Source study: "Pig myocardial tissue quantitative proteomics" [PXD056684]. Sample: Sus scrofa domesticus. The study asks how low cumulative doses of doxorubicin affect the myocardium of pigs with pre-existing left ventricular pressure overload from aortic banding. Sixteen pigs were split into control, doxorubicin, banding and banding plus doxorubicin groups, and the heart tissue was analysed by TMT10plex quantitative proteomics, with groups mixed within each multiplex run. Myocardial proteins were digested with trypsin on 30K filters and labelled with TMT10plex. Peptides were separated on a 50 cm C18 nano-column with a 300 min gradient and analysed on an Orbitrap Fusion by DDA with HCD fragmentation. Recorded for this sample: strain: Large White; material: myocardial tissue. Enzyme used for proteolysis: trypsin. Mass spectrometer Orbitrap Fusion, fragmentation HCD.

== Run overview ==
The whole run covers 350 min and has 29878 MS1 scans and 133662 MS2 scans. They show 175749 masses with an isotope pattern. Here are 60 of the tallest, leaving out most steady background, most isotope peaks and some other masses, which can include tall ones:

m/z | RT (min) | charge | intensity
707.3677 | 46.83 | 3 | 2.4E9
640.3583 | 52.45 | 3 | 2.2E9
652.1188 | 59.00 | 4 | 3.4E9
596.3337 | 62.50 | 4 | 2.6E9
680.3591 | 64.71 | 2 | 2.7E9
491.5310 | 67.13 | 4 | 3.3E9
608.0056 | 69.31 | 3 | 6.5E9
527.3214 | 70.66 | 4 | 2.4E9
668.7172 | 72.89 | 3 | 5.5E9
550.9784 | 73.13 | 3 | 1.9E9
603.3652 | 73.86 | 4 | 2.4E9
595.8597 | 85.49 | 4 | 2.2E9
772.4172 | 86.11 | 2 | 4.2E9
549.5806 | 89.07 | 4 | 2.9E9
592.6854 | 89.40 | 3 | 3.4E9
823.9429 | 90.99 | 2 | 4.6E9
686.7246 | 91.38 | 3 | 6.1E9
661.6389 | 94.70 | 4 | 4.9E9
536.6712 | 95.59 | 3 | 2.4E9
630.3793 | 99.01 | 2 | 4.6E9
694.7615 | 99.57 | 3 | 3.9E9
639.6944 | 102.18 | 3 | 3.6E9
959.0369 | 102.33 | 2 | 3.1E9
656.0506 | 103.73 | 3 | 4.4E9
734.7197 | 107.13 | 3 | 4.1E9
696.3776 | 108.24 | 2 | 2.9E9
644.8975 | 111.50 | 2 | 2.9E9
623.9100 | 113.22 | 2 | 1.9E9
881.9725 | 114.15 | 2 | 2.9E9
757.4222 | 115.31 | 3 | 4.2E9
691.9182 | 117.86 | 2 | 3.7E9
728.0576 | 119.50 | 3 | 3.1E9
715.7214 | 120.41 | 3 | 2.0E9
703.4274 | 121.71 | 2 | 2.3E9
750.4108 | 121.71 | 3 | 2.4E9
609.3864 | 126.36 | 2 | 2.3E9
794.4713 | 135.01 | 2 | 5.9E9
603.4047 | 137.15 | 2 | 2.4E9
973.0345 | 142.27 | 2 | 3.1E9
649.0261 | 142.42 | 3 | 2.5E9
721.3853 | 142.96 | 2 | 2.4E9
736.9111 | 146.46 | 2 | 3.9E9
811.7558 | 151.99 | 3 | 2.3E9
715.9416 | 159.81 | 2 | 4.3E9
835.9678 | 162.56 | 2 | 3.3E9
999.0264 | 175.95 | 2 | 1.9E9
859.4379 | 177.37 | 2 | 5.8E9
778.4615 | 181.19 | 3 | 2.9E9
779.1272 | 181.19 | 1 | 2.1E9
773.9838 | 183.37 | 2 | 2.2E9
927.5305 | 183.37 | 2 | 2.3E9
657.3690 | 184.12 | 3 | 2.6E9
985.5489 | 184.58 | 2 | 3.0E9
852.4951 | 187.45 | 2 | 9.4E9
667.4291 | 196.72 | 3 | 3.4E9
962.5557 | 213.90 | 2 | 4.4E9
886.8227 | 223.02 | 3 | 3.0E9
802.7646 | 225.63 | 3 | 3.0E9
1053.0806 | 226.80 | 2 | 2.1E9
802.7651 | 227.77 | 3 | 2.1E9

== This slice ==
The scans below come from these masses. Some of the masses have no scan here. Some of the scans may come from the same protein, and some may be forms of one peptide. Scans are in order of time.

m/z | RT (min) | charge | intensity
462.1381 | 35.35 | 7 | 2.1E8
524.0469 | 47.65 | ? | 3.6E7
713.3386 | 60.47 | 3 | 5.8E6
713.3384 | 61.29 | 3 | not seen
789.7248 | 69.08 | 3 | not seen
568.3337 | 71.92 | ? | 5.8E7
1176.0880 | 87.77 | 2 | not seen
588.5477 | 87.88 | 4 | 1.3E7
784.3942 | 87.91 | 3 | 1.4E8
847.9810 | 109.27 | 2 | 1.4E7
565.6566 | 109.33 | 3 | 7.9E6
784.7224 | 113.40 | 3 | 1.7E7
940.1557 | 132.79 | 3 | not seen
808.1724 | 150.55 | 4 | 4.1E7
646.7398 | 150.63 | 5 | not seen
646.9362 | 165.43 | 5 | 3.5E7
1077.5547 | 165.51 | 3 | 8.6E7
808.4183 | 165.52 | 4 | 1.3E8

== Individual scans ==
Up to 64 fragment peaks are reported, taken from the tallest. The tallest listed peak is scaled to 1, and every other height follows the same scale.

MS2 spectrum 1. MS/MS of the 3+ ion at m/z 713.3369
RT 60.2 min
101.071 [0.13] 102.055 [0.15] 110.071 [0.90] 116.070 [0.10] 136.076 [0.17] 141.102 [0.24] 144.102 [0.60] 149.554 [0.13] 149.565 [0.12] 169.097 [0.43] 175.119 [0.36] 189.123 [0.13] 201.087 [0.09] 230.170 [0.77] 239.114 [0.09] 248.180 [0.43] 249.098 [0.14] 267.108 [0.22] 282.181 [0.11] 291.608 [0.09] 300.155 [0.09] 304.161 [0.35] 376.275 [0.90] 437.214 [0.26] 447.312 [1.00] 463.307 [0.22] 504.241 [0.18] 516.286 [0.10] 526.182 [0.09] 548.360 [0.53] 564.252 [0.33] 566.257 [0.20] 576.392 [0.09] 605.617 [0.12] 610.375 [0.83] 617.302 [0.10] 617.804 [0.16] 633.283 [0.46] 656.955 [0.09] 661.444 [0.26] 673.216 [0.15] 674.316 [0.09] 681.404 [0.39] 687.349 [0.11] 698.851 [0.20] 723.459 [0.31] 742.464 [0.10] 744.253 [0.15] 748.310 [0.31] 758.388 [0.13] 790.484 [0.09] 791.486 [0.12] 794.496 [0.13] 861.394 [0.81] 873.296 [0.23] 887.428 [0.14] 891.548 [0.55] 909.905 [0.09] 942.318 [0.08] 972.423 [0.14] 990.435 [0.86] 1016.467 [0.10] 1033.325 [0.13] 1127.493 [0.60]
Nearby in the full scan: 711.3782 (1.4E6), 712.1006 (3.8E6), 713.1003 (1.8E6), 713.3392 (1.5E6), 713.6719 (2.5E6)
Putative peptide: HNNC[+57.0215]M[+15.9949]AEC[+57.0215]LTPAIYAK[+229.1629] [near certain]
Fragment ions: E immonium = 102.055; H immonium = 110.071; Y immonium = 136.076; intact tag = 230.170; internal PAI = 282.181; y1 = 376.275; y2 = 447.312; b4 = 526.182; y3 = 610.375; b5 = 673.216; y4 = 723.459; b6 = 744.253; y5 = 794.496; b7 = 873.296; y6 = 891.548; b8 = 1033.325

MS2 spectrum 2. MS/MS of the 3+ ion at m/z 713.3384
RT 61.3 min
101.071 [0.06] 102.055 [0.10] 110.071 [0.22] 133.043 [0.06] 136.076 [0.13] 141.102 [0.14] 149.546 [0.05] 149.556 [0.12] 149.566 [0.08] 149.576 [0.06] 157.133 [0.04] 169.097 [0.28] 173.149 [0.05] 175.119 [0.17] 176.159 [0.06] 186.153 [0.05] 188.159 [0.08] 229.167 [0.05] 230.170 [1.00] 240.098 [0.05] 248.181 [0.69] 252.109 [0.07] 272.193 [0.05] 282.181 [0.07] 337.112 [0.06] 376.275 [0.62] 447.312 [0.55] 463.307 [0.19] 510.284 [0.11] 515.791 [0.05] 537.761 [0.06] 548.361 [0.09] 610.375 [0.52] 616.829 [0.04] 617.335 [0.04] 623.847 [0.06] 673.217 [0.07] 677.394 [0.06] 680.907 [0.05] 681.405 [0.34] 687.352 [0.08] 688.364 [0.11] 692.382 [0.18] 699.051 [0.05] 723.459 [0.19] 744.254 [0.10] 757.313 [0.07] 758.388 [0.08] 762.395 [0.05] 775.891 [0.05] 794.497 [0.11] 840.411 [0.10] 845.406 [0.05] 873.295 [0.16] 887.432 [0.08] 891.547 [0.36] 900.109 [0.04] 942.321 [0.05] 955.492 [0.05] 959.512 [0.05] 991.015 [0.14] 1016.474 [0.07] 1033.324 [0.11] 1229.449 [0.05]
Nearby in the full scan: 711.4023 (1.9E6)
The same precursor as scan 1. Recurring here: that scan's b7, b8, y1, y2, y3, y4, y5 and y6.
Putative peptide: HNNC[+57.0215]M[+15.9949]AEC[+57.0215]LTPAIYAK[+229.1629] [near certain]
Fragment ions: E immonium = 102.055; H immonium = 110.071; C(cam) immonium = 133.043; Y immonium = 136.076; intact tag = 230.170; b2 = 252.109; internal PAI = 282.181; b5++ = 337.112; y1 = 376.275; y2 = 447.312; y3 = 610.375; b5 = 673.217; y4 = 723.459; b6 = 744.254; y5 = 794.497; b7 = 873.295; y6 = 891.547; b8 = 1033.324; b10-H2O = 1229.449

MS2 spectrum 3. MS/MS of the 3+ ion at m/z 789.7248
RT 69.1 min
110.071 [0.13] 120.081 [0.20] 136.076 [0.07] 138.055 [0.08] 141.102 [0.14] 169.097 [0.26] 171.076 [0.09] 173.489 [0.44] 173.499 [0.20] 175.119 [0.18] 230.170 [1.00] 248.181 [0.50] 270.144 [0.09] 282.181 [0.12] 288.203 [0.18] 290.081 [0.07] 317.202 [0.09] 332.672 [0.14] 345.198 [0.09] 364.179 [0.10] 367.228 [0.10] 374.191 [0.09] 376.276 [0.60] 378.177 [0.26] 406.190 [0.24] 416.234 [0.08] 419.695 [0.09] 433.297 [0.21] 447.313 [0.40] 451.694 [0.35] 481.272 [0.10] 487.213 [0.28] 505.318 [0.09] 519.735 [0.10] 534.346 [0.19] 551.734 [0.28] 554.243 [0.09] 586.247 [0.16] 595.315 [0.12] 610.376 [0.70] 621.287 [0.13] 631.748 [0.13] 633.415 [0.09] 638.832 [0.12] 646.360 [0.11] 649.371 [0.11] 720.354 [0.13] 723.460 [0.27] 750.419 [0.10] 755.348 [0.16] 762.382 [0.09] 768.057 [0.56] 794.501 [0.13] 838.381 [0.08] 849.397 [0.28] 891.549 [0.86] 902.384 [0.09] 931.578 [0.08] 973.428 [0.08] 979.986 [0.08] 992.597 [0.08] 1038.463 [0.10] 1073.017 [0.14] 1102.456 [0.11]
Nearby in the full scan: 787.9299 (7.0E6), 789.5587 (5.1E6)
Relative to scan 2, this peptide measures about 229.16 Da heavier. Recurring here: scan 2's y1, y2, y3, y4, y5 and y6. Shifted by that mass, divided by the ion's charge: scan 2's b2 to 481.272, b5 to 902.384, b5++ to 451.694, b7 to 1102.456.
Putative peptide: [+229.1629]-HNNC[+57.0215]M[+15.9949]AEC[+57.0215]LTPAIYAK[+229.1629] [near certain]
Fragment ions: H immonium = 110.071; Y immonium = 136.076; internal PA-CO = 141.102; internal PA = 169.097; intact tag = 230.170; internal TPA = 270.144; internal PAI = 282.181; internal EC[+57.0215] = 290.081; b1 = 367.228; y1 = 376.276; b4++ = 378.177; y2 = 447.313; b5++ = 451.694; b2 = 481.272; b6++ = 487.213; b7++ = 551.734; b3 = 595.315; y3 = 610.376; b8++ = 631.748; y4 = 723.460; b4 = 755.348; y5 = 794.501; b5-CH4SO = 838.381; y6 = 891.549; b5 = 902.384; y7 = 992.597; b7-CH4SO = 1038.463; b7 = 1102.456

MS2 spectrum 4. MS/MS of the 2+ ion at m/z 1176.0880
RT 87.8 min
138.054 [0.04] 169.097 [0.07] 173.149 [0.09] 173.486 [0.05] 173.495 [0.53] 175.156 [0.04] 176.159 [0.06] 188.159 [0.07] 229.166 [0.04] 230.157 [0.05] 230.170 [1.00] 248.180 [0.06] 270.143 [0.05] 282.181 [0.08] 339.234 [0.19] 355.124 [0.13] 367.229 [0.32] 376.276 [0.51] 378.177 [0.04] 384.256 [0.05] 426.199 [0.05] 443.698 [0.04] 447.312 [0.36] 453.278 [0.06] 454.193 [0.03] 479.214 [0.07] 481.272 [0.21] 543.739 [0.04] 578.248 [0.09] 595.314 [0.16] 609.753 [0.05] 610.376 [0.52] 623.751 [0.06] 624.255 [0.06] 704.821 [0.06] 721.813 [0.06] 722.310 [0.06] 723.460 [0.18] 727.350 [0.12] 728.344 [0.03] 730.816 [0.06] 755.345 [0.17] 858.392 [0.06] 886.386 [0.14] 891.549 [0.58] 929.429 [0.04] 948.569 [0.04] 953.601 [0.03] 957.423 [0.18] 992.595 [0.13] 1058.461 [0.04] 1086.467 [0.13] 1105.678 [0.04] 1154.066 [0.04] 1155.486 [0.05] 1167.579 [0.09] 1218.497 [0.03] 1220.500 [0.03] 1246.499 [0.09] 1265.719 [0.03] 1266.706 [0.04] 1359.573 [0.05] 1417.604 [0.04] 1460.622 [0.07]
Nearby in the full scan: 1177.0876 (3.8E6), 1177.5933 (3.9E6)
Against scan 3, the neutral mass is about 15.99 Da lighter. Recurring here: that scan's b3, b4, y1, y2, y3, y4, y6 and y7. Moved by the same mass, divided by the ion's charge: that scan's b5 to 886.386, b7 to 1086.467, b8++ to 623.751.
Putative peptide: [+229.1629]-HNNC[+57.0215]MAEC[+57.0215]LTPAIYAK[+229.1629] [near certain]
Fragment ions: internal PA = 169.097; intact tag = 230.170; internal TPA = 270.143; internal PAI = 282.181; a1 = 339.234; b1 = 367.229; y1 = 376.276; y2 = 447.312; a2 = 453.278; b2 = 481.272; b3 = 595.314; y3 = 610.376; b8++ = 623.751; b8++ M+1 = 624.255; b10-H2O++ = 721.813; b10-NH3++ = 722.310; y4 = 723.460; a4 = 727.350; b10++ = 730.816; b4 = 755.345; a5 = 858.392; b5 = 886.386; y6 = 891.549; a6 = 929.429; b6 = 957.423; y7 = 992.595; b7 = 1086.467; y8 = 1105.678; precursor-NH3++ = 1167.579; a8 = 1218.497; b8 = 1246.499; y9 = 1265.719; b9 = 1359.573; b10 = 1460.622

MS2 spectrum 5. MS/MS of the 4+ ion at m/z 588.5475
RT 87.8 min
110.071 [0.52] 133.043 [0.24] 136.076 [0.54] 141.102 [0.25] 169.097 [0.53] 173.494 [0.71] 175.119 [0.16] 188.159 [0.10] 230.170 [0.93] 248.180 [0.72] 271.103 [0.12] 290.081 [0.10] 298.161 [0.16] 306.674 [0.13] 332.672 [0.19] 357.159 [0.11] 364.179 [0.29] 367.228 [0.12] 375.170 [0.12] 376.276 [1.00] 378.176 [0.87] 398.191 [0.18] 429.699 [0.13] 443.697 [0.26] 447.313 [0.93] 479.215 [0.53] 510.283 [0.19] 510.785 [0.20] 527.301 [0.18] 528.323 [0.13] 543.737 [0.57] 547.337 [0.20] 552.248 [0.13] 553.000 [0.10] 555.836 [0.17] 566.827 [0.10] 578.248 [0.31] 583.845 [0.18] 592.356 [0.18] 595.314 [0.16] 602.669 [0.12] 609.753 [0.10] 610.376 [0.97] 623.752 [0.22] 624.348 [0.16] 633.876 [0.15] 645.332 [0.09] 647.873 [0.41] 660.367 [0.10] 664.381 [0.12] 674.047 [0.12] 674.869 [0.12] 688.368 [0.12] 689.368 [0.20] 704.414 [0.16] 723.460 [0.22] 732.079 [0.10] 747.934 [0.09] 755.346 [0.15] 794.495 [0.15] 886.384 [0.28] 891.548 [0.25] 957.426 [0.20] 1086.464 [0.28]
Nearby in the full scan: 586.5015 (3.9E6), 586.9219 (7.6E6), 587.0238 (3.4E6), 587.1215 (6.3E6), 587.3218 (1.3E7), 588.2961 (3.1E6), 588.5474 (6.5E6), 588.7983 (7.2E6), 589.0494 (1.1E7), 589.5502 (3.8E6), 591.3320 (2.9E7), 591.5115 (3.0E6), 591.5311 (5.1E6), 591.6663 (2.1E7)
The same neutral mass as scan 4, in a different charge state and at about the same time. Shared peaks include scan 4's b6, b7, b8++, y1, y2, y3, y4 and y6.
Putative peptide: [+229.1629]-HNNC[+57.0215]MAEC[+57.0215]LTPAIYAK[+229.1629] [near certain]
Fragment ions: H immonium = 110.071; C(cam) immonium = 133.043; Y immonium = 136.076; internal PA-CO = 141.102; internal PA = 169.097; intact tag = 230.170; internal EC[+57.0215] = 290.081; b3++ = 298.161; internal C[+57.0215]LT-H2O = 357.159; b1 = 367.228; internal C[+57.0215]LT = 375.170; y1 = 376.276; b4++ = 378.176; b5++ = 443.697; y2 = 447.313; b6++ = 479.215; b7++ = 543.737; b3 = 595.314; y3 = 610.376; b8++ = 623.752; y9-H2O++ = 624.348; y10-NH3++ = 689.368; y4 = 723.460; b4 = 755.346; y5 = 794.495; b5 = 886.384; y6 = 891.548; b6 = 957.426; b7 = 1086.464

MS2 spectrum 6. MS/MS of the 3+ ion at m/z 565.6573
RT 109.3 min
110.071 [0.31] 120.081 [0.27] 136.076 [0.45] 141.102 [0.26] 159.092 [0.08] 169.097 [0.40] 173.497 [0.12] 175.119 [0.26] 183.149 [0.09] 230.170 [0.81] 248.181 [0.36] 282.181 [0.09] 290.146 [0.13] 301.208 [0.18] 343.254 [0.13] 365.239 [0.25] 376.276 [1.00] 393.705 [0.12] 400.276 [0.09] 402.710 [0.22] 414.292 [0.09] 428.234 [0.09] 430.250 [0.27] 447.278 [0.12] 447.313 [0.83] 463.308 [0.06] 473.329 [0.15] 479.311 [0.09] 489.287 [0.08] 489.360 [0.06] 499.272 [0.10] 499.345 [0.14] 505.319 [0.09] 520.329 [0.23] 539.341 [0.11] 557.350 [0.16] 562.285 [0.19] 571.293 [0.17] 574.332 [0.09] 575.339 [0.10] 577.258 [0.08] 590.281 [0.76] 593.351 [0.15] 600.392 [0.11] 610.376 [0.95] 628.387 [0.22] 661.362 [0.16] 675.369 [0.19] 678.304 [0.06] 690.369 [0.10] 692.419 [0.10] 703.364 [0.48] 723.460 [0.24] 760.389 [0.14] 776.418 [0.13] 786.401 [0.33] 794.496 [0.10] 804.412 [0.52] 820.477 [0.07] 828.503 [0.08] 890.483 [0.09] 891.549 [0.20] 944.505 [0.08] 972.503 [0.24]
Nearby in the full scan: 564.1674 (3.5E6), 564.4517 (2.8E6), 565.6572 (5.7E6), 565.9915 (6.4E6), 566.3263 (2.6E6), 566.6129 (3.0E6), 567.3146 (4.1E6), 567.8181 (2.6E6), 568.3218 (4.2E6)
Against scan 5, this peptide measures about 656.21 Da lighter. Shared peaks include scan 5's y1, y2, y3, y4, y5 and y6. Shifted by that mass: scan 5's b6 to 301.208 (b1 here), b7 to 430.250 (b2 here).
Putative peptide: [+229.1629]-AEC[+57.0215]LTPAIYAK[+229.1629] [near certain]
Fragment ions: Y immonium = 136.076; internal PA-CO = 141.102; internal PA = 169.097; intact tag = 230.170; internal PAI = 282.181; b1 = 301.208; y1 = 376.276; b2 = 430.250; y2 = 447.313; a3 = 562.285; b3 = 590.281; y3-NH3 = 593.351; y3 = 610.376; a4 = 675.369; b4 = 703.364; y4 = 723.460; a5 = 776.418; b5-H2O = 786.401; y5 = 794.496; b5 = 804.412; y6 = 891.549; a7 = 944.505; b7 = 972.503

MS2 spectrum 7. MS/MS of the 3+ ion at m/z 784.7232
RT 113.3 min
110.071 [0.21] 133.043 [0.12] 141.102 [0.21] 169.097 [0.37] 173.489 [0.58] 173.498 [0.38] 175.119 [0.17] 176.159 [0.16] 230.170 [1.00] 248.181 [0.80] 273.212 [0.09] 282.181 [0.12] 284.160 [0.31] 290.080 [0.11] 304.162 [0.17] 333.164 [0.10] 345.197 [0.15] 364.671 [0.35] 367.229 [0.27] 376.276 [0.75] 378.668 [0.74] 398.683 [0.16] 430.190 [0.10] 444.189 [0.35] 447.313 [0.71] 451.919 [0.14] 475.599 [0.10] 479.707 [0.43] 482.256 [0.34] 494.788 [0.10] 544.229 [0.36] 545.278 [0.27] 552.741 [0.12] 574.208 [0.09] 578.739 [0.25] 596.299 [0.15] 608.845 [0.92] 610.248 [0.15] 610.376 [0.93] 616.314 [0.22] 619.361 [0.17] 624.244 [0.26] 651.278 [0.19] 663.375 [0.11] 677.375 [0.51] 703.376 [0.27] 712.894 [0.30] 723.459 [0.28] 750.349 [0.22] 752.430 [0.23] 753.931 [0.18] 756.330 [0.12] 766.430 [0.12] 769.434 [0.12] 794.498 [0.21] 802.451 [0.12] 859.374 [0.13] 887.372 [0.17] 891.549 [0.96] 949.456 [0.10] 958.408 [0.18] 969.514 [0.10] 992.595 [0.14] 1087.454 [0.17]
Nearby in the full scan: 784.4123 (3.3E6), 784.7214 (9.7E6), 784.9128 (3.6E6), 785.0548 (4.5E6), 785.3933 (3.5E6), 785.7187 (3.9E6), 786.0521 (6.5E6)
Compared with scan 4, this peptide measures about 0.99 Da heavier. Shared peaks include scan 4's b1, y1, y2, y3, y4, y6 and y7. Shifted by that mass: that scan's b2 to 482.256, b3 to 596.299, b4 to 756.330, b5 to 887.372, b6 to 958.408.
Putative peptide: [+229.1629]-HN[+0.9840]NC[+57.0215]MAEC[+57.0215]LTPAIYAK[+229.1629] [very likely]
Fragment ions: H immonium = 110.071; C(cam) immonium = 133.043; internal PA-CO = 141.102; internal PA = 169.097; intact tag = 230.170; internal PAI = 282.181; internal EC[+57.0215] = 290.080; b1 = 367.229; y1 = 376.276; b4++ = 378.668; b5++ = 444.189; y2 = 447.313; b6++ = 479.707; b2 = 482.256; b7++ = 544.229; b3 = 596.299; y3 = 610.376; b8++ = 624.244; y4 = 723.459; b4 = 756.330; y5 = 794.498; a5 = 859.374; b5 = 887.372; y6 = 891.549; b6 = 958.408; y7 = 992.595; b7 = 1087.454

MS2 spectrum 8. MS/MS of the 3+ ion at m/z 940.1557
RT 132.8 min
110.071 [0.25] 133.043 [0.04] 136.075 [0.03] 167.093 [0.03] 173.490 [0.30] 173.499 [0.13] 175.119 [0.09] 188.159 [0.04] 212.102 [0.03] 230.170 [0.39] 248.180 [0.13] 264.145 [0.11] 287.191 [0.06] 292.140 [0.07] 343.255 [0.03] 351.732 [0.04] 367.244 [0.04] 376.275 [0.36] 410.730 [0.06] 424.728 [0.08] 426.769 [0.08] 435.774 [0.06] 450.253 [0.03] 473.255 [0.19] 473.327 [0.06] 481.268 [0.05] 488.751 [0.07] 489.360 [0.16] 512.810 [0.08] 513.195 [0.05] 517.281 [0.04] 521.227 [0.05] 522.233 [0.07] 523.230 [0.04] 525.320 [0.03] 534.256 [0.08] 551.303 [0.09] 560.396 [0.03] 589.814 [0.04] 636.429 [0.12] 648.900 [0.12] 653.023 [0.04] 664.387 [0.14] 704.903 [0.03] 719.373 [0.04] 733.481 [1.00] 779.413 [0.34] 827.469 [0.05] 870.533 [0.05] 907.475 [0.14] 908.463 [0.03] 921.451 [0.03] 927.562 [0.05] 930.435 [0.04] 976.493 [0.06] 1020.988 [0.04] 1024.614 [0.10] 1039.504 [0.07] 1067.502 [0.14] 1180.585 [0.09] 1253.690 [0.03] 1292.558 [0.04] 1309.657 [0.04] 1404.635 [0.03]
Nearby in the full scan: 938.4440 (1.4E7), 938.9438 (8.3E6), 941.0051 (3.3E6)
Putative peptide: [+229.1629]-GYTLDQC[+57.0215]IQTGVDNPGHPFIK[+229.1629] [near certain]
Fragment ions: H immonium = 110.071; C(cam) immonium = 133.043; Y immonium = 136.075; internal NP = 212.102; intact tag = 230.170; b1 = 287.191; internal PGH = 292.140; y4++ = 367.244; y1 = 376.275; y5++ = 435.774; b2 = 450.253; y2 = 489.360; y7++ = 512.810; b3 = 551.303; y3 = 636.429; b4 = 664.387; y4 = 733.481; b5 = 779.413; y5 = 870.533; b6 = 907.475; y6 = 927.562; y7 = 1024.614; a7 = 1039.504; b7 = 1067.502; b8 = 1180.585; y9 = 1253.690

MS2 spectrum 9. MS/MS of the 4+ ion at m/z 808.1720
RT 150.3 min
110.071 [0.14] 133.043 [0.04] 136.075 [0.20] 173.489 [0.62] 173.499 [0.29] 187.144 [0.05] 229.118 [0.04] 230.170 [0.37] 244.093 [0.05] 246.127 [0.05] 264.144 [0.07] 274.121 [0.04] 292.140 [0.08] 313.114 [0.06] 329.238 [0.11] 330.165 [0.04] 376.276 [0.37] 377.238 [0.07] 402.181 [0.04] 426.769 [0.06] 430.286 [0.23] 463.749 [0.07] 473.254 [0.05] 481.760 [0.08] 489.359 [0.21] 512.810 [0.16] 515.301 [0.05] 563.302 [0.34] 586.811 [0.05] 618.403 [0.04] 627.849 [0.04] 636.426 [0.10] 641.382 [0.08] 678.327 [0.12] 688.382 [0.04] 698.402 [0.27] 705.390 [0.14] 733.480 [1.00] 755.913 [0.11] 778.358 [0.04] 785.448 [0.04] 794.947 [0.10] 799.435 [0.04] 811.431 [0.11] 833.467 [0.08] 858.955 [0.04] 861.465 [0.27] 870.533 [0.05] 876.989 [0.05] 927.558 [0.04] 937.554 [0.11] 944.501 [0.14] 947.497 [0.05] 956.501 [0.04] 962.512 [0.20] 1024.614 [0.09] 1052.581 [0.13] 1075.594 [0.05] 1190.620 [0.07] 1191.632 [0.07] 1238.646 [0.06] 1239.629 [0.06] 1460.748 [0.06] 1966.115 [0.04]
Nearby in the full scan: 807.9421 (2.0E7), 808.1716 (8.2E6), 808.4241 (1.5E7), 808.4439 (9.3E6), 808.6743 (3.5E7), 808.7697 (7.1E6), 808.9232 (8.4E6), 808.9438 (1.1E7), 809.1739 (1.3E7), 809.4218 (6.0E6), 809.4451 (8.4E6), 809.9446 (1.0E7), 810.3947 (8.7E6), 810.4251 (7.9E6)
Compared with scan 8, this peptide measures about 411.21 Da heavier. The peaks in common include scan 8's y1, y2, y3, y4, y5, y6, y7 and y7++. Moved by the same mass: scan 8's b1 to 698.402 (b5 here), b2 to 861.465 (b6 here), b3 to 962.512 (b7 here), b4 to 1075.594 (b8 here), b5 to 1190.620 (b9 here).
Putative peptide: [+229.1629]-VTPNGYTLDQC[+57.0215]IQTGVDNPGHPFIK[+229.1629] [near certain]
Fragment ions: H immonium = 110.071; C(cam) immonium = 133.043; Y immonium = 136.075; internal LD = 229.118; intact tag = 230.170; internal DQ = 244.093; internal C[+57.0215]I-CO = 246.127; internal C[+57.0215]I = 274.121; internal PGH = 292.140; b1 = 329.238; internal TLD = 330.165; y1 = 376.276; internal QC[+57.0215]I = 402.181; b2 = 430.286; y2 = 489.359; y7++ = 512.810; y3 = 636.426; b4 = 641.382; b5 = 698.402; y11++ = 705.390; y4 = 733.480; y12++ = 755.913; y13-NH3++ = 811.431; a6 = 833.467; b6 = 861.465; y5 = 870.533; y6 = 927.558; b7-H2O = 944.501; y15-H2O++ = 947.497; y15++ = 956.501; b7 = 962.512; y7 = 1024.614; b8 = 1075.594; b9 = 1190.620; b9 M+1 = 1191.632

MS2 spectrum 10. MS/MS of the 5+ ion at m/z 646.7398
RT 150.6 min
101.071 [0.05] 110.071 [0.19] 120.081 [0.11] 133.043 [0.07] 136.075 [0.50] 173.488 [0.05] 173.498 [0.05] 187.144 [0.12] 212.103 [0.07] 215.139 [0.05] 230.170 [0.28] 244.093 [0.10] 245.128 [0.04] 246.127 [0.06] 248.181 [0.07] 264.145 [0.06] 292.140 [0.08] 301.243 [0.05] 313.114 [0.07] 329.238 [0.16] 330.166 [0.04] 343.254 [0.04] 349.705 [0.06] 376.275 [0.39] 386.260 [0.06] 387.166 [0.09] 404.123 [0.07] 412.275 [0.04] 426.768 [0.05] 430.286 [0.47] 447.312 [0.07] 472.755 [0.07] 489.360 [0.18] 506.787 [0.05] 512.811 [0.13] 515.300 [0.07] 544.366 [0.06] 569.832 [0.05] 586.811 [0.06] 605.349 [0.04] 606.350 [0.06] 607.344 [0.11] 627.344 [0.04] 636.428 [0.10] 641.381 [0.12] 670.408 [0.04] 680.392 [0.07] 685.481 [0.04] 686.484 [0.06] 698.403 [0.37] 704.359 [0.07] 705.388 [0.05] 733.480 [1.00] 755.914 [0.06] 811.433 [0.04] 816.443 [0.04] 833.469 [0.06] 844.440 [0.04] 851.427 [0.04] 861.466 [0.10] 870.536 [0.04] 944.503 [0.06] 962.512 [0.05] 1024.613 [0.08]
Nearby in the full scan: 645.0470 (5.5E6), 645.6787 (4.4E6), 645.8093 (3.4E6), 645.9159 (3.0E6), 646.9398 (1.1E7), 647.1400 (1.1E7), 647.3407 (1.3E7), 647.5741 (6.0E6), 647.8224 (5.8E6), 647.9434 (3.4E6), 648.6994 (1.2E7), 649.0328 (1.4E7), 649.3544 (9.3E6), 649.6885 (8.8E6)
The same neutral mass as scan 9, at another charge and at about the same time. Shared peaks include that scan's y2, y3, y4, y5, y7, y7++, y11++ and y12++.
Putative peptide: [+229.1629]-VTPNGYTLDQC[+57.0215]IQTGVDNPGHPFIK[+229.1629] [near certain]
Fragment ions: Q immonium = 101.071; H immonium = 110.071; F immonium = 120.081; C(cam) immonium = 133.043; Y immonium = 136.075; internal TL-CO = 187.144; internal PN = 212.103; internal TL = 215.139; intact tag = 230.170; internal DQ = 244.093; internal PF = 245.128; internal PGH = 292.140; a1 = 301.243; b1 = 329.238; internal TLD = 330.166; y1 = 376.275; internal DQC[+57.0215] = 404.123; b2-H2O = 412.275; b2 = 430.286; y2 = 489.360; y7++ = 512.811; y8++ = 569.832; y9++ = 627.344; y3 = 636.428; b4 = 641.381; a5 = 670.408; b5-H2O = 680.392; b5 = 698.403; y11++ = 705.388; y4 = 733.480; y12++ = 755.914; y13-NH3++ = 811.433; a6 = 833.469; b6-NH3 = 844.440; b6 = 861.466; y5 = 870.536; b7-H2O = 944.503; b7 = 962.512; y7 = 1024.613

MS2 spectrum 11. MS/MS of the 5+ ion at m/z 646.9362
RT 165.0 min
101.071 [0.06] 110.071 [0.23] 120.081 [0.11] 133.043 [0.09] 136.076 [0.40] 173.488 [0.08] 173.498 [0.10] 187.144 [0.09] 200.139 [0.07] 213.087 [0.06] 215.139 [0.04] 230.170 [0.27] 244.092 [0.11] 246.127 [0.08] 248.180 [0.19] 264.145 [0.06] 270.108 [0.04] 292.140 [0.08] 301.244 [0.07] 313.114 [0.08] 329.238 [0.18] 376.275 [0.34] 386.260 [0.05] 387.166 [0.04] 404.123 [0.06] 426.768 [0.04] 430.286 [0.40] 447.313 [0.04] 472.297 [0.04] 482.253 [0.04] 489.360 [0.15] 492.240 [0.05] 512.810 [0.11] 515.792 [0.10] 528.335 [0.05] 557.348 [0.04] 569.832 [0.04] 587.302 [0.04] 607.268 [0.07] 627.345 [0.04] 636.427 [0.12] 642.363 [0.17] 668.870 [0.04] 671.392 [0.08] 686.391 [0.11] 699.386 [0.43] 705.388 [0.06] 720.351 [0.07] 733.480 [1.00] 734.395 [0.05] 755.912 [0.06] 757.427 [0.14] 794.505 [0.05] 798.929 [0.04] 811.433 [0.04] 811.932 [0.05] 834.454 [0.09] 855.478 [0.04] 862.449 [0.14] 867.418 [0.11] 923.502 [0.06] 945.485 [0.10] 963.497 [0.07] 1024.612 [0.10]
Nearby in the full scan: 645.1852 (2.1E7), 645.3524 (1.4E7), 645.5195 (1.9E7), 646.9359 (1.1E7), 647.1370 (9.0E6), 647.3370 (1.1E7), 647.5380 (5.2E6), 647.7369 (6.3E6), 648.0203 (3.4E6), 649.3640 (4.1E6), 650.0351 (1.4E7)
Relative to scan 10, this peptide measures about 0.98 Da heavier. Shared peaks include scan 10's y3, y4, y7, y7++, y8++, y9++, y11++ and y12++. Shifted by that mass: that scan's b4 to 642.363, b5 to 699.386, b6 to 862.449, b7 to 963.497.
Putative peptide: [+229.1629]-VTPN[+0.9840]GYTLDQC[+57.0215]IQTGVDNPGHPFIK[+229.1629] [very likely]
Fragment ions: Q immonium = 101.071; H immonium = 110.071; F immonium = 120.081; C(cam) immonium = 133.043; Y immonium = 136.076; internal TL-CO = 187.144; internal PN[+0.9840] = 213.087; internal TL = 215.139; intact tag = 230.170; internal DQ = 244.092; internal PN[+0.9840]G = 270.108; internal PGH = 292.140; a1 = 301.244; b1 = 329.238; y1 = 376.275; internal DQC[+57.0215] = 404.123; b2 = 430.286; y2 = 489.360; y7++ = 512.810; y8++ = 569.832; y9++ = 627.345; y3 = 636.427; b4 = 642.363; a5 = 671.392; b5 = 699.386; y11++ = 705.388; y4 = 733.480; y12++ = 755.912; y13-NH3++ = 811.433; y13-NH3++ M+1 = 811.932; a6 = 834.454; b6 = 862.449; b7-H2O = 945.485; b7 = 963.497; y7 = 1024.612

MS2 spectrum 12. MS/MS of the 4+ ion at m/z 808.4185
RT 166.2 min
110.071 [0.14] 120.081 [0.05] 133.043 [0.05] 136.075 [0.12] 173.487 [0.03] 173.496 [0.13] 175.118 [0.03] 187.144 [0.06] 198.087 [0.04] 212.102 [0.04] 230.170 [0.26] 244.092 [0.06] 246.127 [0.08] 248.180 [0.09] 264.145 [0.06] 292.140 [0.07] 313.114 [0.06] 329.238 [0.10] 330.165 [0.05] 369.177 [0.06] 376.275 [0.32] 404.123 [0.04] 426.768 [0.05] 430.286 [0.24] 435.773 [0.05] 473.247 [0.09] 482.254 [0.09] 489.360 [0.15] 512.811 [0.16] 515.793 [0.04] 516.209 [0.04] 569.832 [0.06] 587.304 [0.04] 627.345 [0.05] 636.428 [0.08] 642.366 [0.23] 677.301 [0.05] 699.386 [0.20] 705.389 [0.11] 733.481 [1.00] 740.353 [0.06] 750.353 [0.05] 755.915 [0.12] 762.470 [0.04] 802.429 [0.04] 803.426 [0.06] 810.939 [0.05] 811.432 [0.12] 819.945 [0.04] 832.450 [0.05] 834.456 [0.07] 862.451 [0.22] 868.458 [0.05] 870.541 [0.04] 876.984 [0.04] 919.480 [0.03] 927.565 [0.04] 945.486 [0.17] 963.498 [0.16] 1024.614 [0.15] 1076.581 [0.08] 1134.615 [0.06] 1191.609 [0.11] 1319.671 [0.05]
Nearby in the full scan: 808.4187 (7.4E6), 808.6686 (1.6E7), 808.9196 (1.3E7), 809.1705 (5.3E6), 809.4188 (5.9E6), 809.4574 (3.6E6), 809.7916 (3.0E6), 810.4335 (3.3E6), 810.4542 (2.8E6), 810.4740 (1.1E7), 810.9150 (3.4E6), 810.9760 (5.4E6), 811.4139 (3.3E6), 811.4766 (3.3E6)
The same neutral mass as scan 11, in a different charge state. Recurring here: that scan's y3, y4, y7, y7++, y8++, y9++, y11++ and y12++.
Putative peptide: [+229.1629]-VTPN[+0.9840]GYTLDQC[+57.0215]IQTGVDNPGHPFIK[+229.1629] [near certain]
Fragment ions: H immonium = 110.071; F immonium = 120.081; C(cam) immonium = 133.043; Y immonium = 136.075; internal NP = 212.102; intact tag = 230.170; internal DQ = 244.092; internal PGH = 292.140; b1 = 329.238; internal TLD = 330.165; y1 = 376.275; internal DQC[+57.0215] = 404.123; b2 = 430.286; y5++ = 435.773; y2 = 489.360; y7++ = 512.811; y8++ = 569.832; y9++ = 627.345; y3 = 636.428; b4 = 642.366; b5 = 699.386; y11++ = 705.389; y4 = 733.481; y12++ = 755.915; y13-H2O++ = 810.939; y13-NH3++ = 811.432; y13++ = 819.945; a6 = 834.456; b6 = 862.451; y5 = 870.541; y6 = 927.565; b7-H2O = 945.486; b7 = 963.498; y7 = 1024.614; b8 = 1076.581; b9 = 1191.609; b10 = 1319.671

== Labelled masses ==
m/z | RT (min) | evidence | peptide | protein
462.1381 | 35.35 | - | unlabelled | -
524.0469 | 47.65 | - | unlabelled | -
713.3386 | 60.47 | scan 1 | HNNC[+57.0215]M[+15.9949]AEC[+57.0215]LTPAIYAK[+229.1629] | CKMT2
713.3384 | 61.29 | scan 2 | HNNC[+57.0215]M[+15.9949]AEC[+57.0215]LTPAIYAK[+229.1629] | CKMT2
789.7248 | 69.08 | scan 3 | [+229.1629]-HNNC[+57.0215]M[+15.9949]AEC[+57.0215]LTPAIYAK[+229.1629] | CKMT2
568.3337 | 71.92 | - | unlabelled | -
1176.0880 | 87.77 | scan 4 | [+229.1629]-HNNC[+57.0215]MAEC[+57.0215]LTPAIYAK[+229.1629] | CKMT2
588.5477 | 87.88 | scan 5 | [+229.1629]-HNNC[+57.0215]MAEC[+57.0215]LTPAIYAK[+229.1629] | CKMT2
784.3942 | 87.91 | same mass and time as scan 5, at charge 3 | [+229.1629]-HNNC[+57.0215]MAEC[+57.0215]LTPAIYAK[+229.1629] | CKMT2
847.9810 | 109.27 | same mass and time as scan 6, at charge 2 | [+229.1629]-AEC[+57.0215]LTPAIYAK[+229.1629] | CKMT2
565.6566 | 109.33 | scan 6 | [+229.1629]-AEC[+57.0215]LTPAIYAK[+229.1629] | CKMT2
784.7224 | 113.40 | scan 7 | [+229.1629]-HN[+0.9840]NC[+57.0215]MAEC[+57.0215]LTPAIYAK[+229.1629] | CKMT2
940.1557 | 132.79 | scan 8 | [+229.1629]-GYTLDQC[+57.0215]IQTGVDNPGHPFIK[+229.1629] | CKMT2
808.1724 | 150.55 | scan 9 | [+229.1629]-VTPNGYTLDQC[+57.0215]IQTGVDNPGHPFIK[+229.1629] | CKMT2
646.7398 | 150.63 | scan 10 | [+229.1629]-VTPNGYTLDQC[+57.0215]IQTGVDNPGHPFIK[+229.1629] | CKMT2
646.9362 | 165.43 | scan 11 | [+229.1629]-VTPN[+0.9840]GYTLDQC[+57.0215]IQTGVDNPGHPFIK[+229.1629] | CKMT2
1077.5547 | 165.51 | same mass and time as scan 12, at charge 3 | [+229.1629]-VTPN[+0.9840]GYTLDQC[+57.0215]IQTGVDNPGHPFIK[+229.1629] | CKMT2
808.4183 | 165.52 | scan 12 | [+229.1629]-VTPN[+0.9840]GYTLDQC[+57.0215]IQTGVDNPGHPFIK[+229.1629] | CKMT2

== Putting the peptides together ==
- Scans 1, 2, 3, 4, 5, 6, 7, 8, 9, 10, 11 and 12: 4 peptides of Creatine kinase S-type, mitochondrial (CKMT2, A0A8D0TDG9). These scans cover residues 136-151 and 156-180 of its 493 residues.